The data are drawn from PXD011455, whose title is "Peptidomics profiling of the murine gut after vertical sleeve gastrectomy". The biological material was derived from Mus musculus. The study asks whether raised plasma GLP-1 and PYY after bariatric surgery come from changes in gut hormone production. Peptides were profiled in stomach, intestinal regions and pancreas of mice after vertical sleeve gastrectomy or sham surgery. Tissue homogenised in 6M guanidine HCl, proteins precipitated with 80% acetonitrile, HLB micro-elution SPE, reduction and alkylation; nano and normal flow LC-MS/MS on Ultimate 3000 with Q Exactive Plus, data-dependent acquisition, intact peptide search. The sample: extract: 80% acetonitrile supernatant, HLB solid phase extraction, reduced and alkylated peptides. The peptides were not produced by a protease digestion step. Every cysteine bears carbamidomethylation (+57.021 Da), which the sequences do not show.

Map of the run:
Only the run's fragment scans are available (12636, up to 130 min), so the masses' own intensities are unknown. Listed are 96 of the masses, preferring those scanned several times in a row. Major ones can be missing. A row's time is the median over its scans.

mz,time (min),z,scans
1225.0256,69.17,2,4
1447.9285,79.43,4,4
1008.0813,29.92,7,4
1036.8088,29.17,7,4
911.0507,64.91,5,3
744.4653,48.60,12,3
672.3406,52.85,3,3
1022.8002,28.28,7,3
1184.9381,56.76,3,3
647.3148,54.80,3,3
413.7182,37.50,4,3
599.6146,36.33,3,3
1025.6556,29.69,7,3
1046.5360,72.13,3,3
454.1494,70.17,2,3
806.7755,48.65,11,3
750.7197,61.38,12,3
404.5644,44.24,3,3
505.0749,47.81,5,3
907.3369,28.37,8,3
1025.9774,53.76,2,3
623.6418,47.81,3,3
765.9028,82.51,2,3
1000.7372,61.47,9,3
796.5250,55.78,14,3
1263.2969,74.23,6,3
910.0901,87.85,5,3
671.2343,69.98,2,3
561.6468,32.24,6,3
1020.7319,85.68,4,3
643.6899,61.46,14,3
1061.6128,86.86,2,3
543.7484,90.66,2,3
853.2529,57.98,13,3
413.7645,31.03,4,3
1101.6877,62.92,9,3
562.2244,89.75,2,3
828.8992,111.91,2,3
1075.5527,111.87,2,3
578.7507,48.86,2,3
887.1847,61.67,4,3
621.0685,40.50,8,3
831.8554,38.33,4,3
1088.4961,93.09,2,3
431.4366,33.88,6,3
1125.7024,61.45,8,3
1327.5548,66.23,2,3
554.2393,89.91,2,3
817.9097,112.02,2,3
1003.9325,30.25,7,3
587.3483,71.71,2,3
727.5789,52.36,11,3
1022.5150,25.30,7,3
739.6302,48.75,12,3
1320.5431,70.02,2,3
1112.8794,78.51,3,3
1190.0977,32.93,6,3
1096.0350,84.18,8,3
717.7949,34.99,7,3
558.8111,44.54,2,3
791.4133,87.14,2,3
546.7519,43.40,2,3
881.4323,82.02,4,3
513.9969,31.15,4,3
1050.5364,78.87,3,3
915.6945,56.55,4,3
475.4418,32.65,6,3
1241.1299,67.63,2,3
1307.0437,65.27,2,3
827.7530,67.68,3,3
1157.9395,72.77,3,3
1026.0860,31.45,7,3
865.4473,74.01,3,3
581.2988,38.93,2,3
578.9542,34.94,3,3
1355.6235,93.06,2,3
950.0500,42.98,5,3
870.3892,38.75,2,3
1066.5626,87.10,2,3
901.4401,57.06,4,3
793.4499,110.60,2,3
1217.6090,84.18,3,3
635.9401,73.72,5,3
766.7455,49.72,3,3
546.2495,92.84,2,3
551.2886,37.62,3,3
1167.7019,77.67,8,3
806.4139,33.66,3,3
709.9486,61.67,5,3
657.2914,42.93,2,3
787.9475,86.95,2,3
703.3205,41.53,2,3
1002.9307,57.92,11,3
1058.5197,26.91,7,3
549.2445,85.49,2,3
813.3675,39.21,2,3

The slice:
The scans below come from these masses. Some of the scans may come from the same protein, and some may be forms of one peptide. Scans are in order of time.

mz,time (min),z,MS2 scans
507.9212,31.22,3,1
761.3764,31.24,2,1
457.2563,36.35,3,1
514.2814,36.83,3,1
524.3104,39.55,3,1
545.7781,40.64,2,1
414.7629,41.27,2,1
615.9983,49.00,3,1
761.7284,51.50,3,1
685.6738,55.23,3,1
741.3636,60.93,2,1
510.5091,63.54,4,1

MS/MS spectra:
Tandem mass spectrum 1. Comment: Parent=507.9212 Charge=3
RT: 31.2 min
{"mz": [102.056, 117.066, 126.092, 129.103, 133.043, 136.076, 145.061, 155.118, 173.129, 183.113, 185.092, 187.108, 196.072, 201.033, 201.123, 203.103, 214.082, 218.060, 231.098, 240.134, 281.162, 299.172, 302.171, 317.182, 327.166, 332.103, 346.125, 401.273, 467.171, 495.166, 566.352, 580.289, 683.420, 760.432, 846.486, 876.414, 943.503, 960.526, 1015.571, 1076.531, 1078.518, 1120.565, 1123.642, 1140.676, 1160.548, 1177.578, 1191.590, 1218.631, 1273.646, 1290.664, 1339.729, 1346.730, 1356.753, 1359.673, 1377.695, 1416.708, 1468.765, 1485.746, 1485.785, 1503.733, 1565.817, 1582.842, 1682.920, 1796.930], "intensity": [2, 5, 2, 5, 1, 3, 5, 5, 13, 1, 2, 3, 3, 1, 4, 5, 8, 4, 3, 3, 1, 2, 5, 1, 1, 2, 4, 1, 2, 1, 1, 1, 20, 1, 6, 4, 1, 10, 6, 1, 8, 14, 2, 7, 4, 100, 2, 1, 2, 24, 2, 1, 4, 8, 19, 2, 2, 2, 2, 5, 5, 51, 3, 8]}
Interpretation: GSSLGCNYPRKPSV 99%
Source protein: Chymotrypsin-like elastase family member 2A (Cela2a, P05208)
Annotated peaks: 117.066 = a(2), 133.043 = immonium C(cam), 136.076 = immonium Y, 145.061 = b(2), 173.129 = int(SL-28), 183.113 = int(SL-18), 185.092 = int(PS), 187.108 = y(2)-18, 201.123 = int(SL), 214.082 = b(3)-18, 218.060 = int(GC), 302.171 = y(3), 327.166 = b(4)-18, 332.103 = int(GCN), 495.166 = int(GCNY), 580.289 = y(10)-18(2+), 683.420 = y(6), 846.486 = y(7), 943.503 = y(8)-17, 960.526 = y(8), 1120.565 = y(9), 1160.548 = y(10)-17, 1177.578 = y(10), 1273.646 = y(11)-17, 1290.664 = y(11), 1359.673 = y(12)-18, 1377.695 = y(12)

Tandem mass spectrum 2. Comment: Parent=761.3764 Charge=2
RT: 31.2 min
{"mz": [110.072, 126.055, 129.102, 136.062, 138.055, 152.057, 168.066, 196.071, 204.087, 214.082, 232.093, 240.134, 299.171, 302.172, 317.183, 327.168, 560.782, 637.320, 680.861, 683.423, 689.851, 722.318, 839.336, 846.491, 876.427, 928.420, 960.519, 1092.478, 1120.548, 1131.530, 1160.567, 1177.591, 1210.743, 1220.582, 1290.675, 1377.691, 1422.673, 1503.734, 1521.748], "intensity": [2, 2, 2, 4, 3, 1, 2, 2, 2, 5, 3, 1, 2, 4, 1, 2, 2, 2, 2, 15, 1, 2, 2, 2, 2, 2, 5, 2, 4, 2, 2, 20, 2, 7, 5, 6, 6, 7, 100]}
Same neutral mass as scan 1, in a different charge state and at about the same time. Recurring here: that scan's y(3), y(6), y(7), y(8), y(9), y(10), y(11) and y(12).
Interpretation: GSSLGCNYPRKPSV 99%
Source protein: Chymotrypsin-like elastase family member 2A (Cela2a, P05208)
Annotated peaks: 214.082 = b(3)-18, 232.093 = b(3), 302.172 = y(3), 327.168 = b(4)-18, 560.782 = y(9)(2+), 637.320 = y(11)-17(2+), 683.423 = y(6), 839.336 = b(8), 846.491 = y(7), 960.519 = y(8), 1092.478 = b(10), 1120.548 = y(9), 1160.567 = y(10)-17, 1177.591 = y(10), 1220.582 = b(11), 1290.675 = y(11), 1377.691 = y(12), 1521.748 = precursor

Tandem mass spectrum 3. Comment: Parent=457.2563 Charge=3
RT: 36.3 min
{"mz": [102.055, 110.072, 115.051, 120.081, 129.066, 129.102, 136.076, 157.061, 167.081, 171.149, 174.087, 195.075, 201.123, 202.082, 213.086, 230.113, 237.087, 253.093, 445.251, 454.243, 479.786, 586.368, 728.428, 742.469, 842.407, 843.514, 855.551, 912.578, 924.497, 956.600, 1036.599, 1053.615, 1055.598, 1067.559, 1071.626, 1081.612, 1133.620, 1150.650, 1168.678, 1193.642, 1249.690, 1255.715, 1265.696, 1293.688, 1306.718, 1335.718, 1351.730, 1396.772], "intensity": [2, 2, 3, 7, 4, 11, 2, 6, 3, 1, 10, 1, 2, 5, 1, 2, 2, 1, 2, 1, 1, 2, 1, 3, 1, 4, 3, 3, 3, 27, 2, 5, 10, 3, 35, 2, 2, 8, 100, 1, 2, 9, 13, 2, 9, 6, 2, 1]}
Interpretation: NSPDTLRQGRLL 99%
Source protein: Chymotrypsin-like elastase family member 2A (Cela2a, P05208)
Annotated peaks: 174.087 = a(2), 202.082 = b(2), 213.086 = int(PD), 586.368 = y(5), 742.469 = y(6), 855.551 = y(7), 956.600 = y(8), 1053.615 = y(9)-18, 1071.626 = y(9), 1168.678 = y(10), 1255.715 = y(11)

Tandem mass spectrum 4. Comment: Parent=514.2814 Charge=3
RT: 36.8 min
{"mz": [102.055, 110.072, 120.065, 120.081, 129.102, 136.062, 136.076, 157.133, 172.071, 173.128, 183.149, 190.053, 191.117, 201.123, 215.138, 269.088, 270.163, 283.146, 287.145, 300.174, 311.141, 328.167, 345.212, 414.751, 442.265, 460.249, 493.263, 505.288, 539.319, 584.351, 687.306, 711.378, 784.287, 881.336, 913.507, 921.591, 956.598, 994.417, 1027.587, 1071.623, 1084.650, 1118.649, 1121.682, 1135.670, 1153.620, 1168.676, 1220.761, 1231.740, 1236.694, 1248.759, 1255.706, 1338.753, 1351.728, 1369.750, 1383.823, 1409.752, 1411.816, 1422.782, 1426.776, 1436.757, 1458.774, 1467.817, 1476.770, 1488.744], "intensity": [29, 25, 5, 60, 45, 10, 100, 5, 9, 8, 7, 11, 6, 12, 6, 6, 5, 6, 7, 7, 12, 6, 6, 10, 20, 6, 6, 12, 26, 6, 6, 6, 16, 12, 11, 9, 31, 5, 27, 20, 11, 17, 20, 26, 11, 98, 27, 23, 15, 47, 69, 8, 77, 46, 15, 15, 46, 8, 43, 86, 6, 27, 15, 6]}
Relative to scan 3, this peptide measures about 171.08 Da heavier. Recurring here: scan 3's y(8), y(9), y(10) and y(11).
Interpretation: NGNSPDTLRQGRLL 80%
Source protein: Chymotrypsin-like elastase family member 2A (Cela2a, P05208), if the peptide is right
Annotated peaks: 172.071 = b(2), 269.088 = b(3)-17, 711.378 = int(PDTLRQ), 956.598 = y(8), 1071.623 = y(9), 1168.676 = y(10), 1255.706 = y(11), 1351.728 = y(12)-18, 1369.750 = y(12), 1426.776 = y(13)

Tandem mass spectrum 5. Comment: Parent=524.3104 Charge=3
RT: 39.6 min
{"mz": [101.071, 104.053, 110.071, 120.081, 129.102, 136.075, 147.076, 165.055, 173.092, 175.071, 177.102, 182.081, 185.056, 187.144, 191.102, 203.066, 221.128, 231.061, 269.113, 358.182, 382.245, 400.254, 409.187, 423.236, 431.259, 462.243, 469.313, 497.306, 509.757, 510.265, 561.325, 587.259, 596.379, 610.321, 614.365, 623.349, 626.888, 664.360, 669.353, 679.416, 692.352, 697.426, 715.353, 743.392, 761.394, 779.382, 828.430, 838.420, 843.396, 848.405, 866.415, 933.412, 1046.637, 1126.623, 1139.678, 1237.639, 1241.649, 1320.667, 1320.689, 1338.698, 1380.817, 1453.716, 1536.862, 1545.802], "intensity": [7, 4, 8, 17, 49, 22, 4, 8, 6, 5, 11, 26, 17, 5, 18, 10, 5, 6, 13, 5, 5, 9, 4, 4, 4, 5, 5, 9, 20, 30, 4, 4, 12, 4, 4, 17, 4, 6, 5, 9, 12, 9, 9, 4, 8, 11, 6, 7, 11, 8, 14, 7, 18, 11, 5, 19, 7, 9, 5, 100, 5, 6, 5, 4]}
Interpretation: KLASPVTLSKNIQTA 90%
Source protein: Chymotrypsin-like elastase family member 2A (Cela2a, P05208)
Annotated peaks: 101.071 = immonium Q, 173.092 = y(2)-18, 191.102 = y(2), 382.245 = b(4)-18, 400.254 = b(4), 469.313 = a(5), 497.306 = b(5), 596.379 = b(6), 626.888 = b(12)(2+), 679.416 = b(7)-18, 697.426 = b(7), 743.392 = y(7)-18, 1139.678 = b(11), 1380.817 = b(13)

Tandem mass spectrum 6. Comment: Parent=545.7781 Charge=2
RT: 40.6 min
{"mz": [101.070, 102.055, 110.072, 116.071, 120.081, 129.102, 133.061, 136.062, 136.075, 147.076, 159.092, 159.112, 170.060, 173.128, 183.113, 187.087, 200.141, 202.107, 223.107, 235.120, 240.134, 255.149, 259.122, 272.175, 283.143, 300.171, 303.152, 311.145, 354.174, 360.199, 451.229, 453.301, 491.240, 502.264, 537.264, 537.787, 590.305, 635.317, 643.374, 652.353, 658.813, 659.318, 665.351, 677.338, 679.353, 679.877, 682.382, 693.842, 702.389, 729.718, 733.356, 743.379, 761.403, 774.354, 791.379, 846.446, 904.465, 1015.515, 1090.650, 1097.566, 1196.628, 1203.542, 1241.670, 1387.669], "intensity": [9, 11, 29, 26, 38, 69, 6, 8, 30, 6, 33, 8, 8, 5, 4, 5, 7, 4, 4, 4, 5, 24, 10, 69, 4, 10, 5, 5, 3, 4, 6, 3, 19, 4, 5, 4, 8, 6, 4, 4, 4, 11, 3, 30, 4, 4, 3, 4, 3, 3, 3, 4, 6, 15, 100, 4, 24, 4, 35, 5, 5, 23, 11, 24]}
Interpretation: WINSVMARN 99%
Source protein: Chymotrypsin-like elastase family member 2A (Cela2a, P05208)
Annotated peaks: 133.061 = y(1), 159.092 = immonium W, 272.175 = a(2), 300.171 = b(2), 360.199 = y(3), 491.240 = y(4), 537.264 = precursor-17(2+), 590.305 = y(5), 677.338 = y(6), 774.354 = y(7)-17, 791.379 = y(7), 904.465 = y(8)

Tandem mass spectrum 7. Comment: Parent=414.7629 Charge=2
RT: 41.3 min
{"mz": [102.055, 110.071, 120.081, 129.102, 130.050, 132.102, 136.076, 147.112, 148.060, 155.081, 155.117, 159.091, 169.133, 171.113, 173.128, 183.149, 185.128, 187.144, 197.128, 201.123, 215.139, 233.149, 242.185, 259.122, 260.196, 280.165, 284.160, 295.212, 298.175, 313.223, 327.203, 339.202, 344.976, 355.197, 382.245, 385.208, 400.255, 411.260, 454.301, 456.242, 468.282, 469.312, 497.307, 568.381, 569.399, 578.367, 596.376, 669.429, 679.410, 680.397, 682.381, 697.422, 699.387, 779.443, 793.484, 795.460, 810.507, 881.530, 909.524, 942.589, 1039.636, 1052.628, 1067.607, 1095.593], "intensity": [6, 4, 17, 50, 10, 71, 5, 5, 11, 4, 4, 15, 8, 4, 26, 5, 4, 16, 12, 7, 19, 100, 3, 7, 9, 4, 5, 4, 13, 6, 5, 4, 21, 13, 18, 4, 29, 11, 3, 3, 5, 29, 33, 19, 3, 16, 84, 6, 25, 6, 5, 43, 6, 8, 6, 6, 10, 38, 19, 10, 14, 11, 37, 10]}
Relative to scan 5, this peptide measures about 742.40 Da lighter. Shared peaks include that scan's b(4), b(5), b(6) and b(7).
Interpretation: KLASPVTL 95%
Source protein: Chymotrypsin-like elastase family member 2A (Cela2a, P05208) (or a close relative)
Annotated peaks: 132.102 = y(1), 169.133 = int(PV-28), 173.128 = int(VT-28), 185.128 = int(LA), 197.128 = int(PV), 201.123 = int(VT), 215.139 = y(2)-18, 233.149 = y(2), 242.185 = b(2), 280.165 = int(PVT-18), 284.160 = int(SPV), 295.212 = b(3)-18, 298.175 = int(PVT), 313.223 = b(3), 355.197 = int(ASPV), 382.245 = b(4)-18, 385.208 = int(SPVT), 400.255 = b(4), 411.260 = y(4)-18, 469.312 = a(5), 497.307 = b(5), 568.381 = a(6), 578.367 = b(6)-18, 596.376 = b(6), 669.429 = a(7), 679.410 = b(7)-18, 680.397 = b(7)-17, 697.422 = b(7)

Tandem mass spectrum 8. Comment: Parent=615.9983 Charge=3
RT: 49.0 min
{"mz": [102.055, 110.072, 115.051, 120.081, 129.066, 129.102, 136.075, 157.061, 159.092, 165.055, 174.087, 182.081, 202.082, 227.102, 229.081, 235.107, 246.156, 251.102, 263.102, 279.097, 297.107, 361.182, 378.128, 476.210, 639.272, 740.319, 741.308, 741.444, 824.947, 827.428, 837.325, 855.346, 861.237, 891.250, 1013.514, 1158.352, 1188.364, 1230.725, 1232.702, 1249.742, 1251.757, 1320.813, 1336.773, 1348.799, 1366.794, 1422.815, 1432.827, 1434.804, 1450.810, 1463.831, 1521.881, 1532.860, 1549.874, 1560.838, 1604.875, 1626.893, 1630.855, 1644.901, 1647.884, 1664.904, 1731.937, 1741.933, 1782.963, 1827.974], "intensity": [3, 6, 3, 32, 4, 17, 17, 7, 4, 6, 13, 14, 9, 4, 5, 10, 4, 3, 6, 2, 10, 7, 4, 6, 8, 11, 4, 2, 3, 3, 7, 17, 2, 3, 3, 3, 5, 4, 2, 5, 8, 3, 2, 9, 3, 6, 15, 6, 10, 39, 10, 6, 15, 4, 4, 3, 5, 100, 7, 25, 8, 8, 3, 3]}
Relative to scan 3, the neutral mass is about 476.23 Da heavier. Recurring here: that scan's b(2). Shifted by that mass: that scan's y(8) to 1432.827 (y(12) here), y(10) to 1644.901 (y(14) here), y(11) to 1731.937 (y(15) here).
Interpretation: NSPDTLRQGRLLVVDY 90%
Source protein: Chymotrypsin-like elastase family member 2A (Cela2a, P05208)
Annotated peaks: 136.075 = immonium Y, 174.087 = a(2), 182.081 = y(1), 202.082 = b(2), 279.097 = y(2)-18, 297.107 = y(2), 1422.815 = a(13), 1432.827 = y(12), 1450.810 = b(13), 1521.881 = a(14), 1532.860 = b(14)-17, 1549.874 = b(14), 1626.893 = y(14)-18, 1644.901 = y(14), 1647.884 = b(15)-17, 1664.904 = b(15), 1731.937 = y(15)

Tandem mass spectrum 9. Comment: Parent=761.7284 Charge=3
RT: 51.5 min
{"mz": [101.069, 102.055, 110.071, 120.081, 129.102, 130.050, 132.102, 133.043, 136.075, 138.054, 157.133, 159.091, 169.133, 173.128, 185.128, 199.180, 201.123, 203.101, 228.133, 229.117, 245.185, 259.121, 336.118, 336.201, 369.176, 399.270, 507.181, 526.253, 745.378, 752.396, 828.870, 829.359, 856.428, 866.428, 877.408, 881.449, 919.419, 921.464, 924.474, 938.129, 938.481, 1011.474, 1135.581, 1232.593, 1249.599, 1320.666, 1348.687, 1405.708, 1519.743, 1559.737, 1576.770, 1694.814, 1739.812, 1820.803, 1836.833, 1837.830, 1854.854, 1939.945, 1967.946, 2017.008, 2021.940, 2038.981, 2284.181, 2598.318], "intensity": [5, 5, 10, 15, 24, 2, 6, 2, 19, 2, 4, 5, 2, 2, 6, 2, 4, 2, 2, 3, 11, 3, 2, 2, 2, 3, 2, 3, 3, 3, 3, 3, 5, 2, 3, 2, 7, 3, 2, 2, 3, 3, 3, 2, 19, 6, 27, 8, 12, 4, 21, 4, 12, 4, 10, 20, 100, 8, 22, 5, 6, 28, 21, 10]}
Interpretation: VVHQRWNSQNVGNGYDIALI 99%
Source protein: Chymotrypsin-like elastase family member 2A (Cela2a, P05208)
Annotated peaks: 110.071 = immonium H, 132.102 = y(1), 136.075 = immonium Y, 157.133 = int(IA-28), 159.091 = immonium W, 185.128 = int(IA), 201.123 = int(DI-28), 229.117 = int(DI), 245.185 = y(2), 336.118 = int(GYD), 336.201 = b(3), 919.419 = b(16)-17(2+), 1011.474 = b(18)-17(2+), 1135.581 = b(9), 1232.593 = b(10)-17, 1348.687 = b(11), 1405.708 = b(12), 1519.743 = b(13), 1559.737 = b(14)-17, 1576.770 = b(14), 1739.812 = b(15), 1836.833 = b(16)-18, 1837.830 = b(16)-17, 1854.854 = b(16), 1939.945 = a(17), 1967.946 = b(17), 2021.940 = b(18)-17, 2038.981 = b(18)

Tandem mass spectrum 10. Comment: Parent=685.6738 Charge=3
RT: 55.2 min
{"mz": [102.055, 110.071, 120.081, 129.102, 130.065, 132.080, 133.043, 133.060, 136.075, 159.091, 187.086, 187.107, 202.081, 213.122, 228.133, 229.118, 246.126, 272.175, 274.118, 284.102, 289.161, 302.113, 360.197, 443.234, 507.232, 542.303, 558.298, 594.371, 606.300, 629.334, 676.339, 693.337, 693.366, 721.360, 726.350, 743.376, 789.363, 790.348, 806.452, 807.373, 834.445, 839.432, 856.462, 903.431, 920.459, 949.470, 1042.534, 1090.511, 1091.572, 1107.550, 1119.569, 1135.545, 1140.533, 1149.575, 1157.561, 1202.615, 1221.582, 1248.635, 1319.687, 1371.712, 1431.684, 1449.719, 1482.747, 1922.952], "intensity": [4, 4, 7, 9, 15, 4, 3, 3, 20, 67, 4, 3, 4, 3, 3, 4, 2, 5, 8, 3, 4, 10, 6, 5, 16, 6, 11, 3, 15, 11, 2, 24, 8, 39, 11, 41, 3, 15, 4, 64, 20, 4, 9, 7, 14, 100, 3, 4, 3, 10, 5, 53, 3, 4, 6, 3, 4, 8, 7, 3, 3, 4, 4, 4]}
Interpretation: TRVSNYIDWINSVM(+15.99)ARN 99%
Source protein: Chymotrypsin-like elastase family member 2A (Cela2a, P05208)
Annotated peaks: 133.060 = y(1), 136.075 = immonium Y, 159.091 = immonium W, 187.107 = int(VS), 202.081 = int(SN), 228.133 = int(IN), 229.118 = int(ID), 274.118 = int(DW-28), 289.161 = y(2), 302.113 = int(DW), 360.197 = y(3), 443.234 = y(4)-64, 507.232 = y(4), 542.303 = y(5)-64, 558.298 = b(5), 606.300 = y(5), 629.334 = y(6)-64, 693.337 = y(6), 693.366 = a(6), 721.360 = b(6), 743.376 = y(7)-64, 789.363 = y(7)-18, 790.348 = y(7)-17, 806.452 = a(7), 807.373 = y(7), 834.445 = b(7), 856.462 = y(8)-64, 903.431 = y(8)-17, 920.459 = y(8), 949.470 = b(8), 1042.534 = y(9)-64, 1107.550 = a(9), 1135.545 = b(9), 1157.561 = y(10)-64, 1248.635 = b(10), 1449.719 = b(12), 1922.952 = b(16)

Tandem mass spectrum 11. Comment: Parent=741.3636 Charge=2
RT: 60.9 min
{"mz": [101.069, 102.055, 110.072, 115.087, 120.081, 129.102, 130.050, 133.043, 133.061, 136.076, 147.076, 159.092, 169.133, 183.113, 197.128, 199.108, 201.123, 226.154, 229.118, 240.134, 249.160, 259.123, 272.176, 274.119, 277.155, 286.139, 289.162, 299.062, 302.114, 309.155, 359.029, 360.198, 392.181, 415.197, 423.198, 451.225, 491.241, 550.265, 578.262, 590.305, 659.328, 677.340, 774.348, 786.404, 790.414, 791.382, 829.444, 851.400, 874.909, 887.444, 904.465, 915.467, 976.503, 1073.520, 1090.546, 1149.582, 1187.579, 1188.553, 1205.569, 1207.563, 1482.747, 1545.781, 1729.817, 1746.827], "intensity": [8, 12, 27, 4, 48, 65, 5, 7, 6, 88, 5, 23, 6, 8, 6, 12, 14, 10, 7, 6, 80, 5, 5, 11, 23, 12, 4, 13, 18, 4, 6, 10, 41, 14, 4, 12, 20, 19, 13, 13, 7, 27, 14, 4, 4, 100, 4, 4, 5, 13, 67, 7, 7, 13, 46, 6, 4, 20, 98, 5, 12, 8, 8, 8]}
Against scan 6, the neutral mass is about 391.17 Da heavier. Shared peaks include scan 6's y(1), y(3), y(4), y(5), y(6), y(7) and y(8).
Interpretation: YIDWINSVMARN 99%
Source protein: Chymotrypsin-like elastase family member 2A (Cela2a, P05208)
Annotated peaks: 133.061 = y(1), 136.076 = immonium Y, 159.092 = immonium W, 201.123 = int(ID-28), 229.118 = int(ID), 249.160 = a(2), 274.119 = int(DW-28), 277.155 = b(2), 289.162 = y(2), 302.114 = int(DW), 360.198 = y(3), 392.181 = b(3), 415.197 = int(IDW), 491.241 = y(4), 550.265 = a(4), 578.262 = b(4), 590.305 = y(5), 659.328 = y(6)-18, 677.340 = y(6), 791.382 = y(7), 887.444 = y(8)-17, 904.465 = y(8), 1073.520 = y(9)-17, 1090.546 = y(9), 1188.553 = y(10)-17, 1205.569 = y(10)

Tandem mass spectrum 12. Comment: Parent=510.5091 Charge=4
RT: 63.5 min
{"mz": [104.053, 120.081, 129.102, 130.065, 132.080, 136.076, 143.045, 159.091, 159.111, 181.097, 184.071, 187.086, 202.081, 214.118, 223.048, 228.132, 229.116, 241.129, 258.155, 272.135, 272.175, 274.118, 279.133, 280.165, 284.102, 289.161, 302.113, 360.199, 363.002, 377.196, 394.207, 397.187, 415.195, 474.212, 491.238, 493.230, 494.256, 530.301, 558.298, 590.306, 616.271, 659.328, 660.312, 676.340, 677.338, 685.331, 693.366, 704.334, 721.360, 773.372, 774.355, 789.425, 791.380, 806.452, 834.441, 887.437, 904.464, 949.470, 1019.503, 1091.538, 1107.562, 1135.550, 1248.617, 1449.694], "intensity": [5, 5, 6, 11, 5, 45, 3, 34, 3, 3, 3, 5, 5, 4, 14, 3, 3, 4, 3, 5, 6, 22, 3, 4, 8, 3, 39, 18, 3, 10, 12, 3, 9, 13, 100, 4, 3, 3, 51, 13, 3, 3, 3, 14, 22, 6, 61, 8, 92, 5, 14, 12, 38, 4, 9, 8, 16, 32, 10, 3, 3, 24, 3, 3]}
Compared with scan 10, the neutral mass is about 15.99 Da lighter. Shared peaks include scan 10's b(5), b(6), b(7), b(8), b(9), b(12), y(2) and y(3). Shifted by that mass: that scan's y(4) to 491.238, y(5) to 590.306, y(6) to 677.338, y(7) to 791.380, y(8) to 904.464.
Interpretation: TRVSNYIDWINSVMARN 99%
Source protein: Chymotrypsin-like elastase family member 2A (Cela2a, P05208)
Annotated peaks: 104.053 = immonium M, 136.076 = immonium Y, 159.091 = immonium W, 184.071 = int(SN-18), 202.081 = int(SN), 214.118 = b(4)-17(2+), 228.132 = int(IN), 229.116 = int(ID), 241.129 = b(2)-17, 258.155 = b(2), 272.135 = y(2)-17, 274.118 = int(DW-28), 289.161 = y(2), 302.113 = int(DW), 360.199 = y(3), 415.195 = int(IDW), 474.212 = y(4)-17, 491.238 = y(4), 530.301 = a(5), 558.298 = b(5), 590.306 = y(5), 659.328 = y(6)-18, 660.312 = y(6)-17, 677.338 = y(6), 693.366 = a(6), 704.334 = b(6)-17, 721.360 = b(6), 773.372 = y(7)-18, 774.355 = y(7)-17, 791.380 = y(7), 806.452 = a(7), 834.441 = b(7), 887.437 = y(8)-17, 904.464 = y(8), 949.470 = b(8), 1135.550 = b(9), 1449.694 = b(12)

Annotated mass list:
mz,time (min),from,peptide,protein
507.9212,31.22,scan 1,GSSLGCNYPRKPSV,Cela2a
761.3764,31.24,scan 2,GSSLGCNYPRKPSV,Cela2a
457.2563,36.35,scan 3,NSPDTLRQGRLL,Cela2a
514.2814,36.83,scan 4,NGNSPDTLRQGRLL (uncertain),"Cela2a, if the peptide is right"
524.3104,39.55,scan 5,KLASPVTLSKNIQTA,Cela2a
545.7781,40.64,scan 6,WINSVMARN,Cela2a
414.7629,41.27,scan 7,KLASPVTL,Cela2a (or a close relative)
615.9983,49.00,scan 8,NSPDTLRQGRLLVVDY,Cela2a
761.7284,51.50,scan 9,VVHQRWNSQNVGNGYDIALI,Cela2a
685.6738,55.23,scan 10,TRVSNYIDWINSVM(+15.99)ARN,Cela2a
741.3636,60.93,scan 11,YIDWINSVMARN,Cela2a
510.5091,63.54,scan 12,TRVSNYIDWINSVMARN,Cela2a

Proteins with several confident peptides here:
- Scans 1, 2, 3, 5, 6, 7, 8, 9, 10, 11 and 12: 9 peptides of Chymotrypsin-like elastase family member 2A (Cela2a, P05208). These scans cover residues 108-142, 170-185, 240-253 and 255-271 of its 271 residues. 1 of the peptides could also come from a close relative. Scan 4 may belong here too.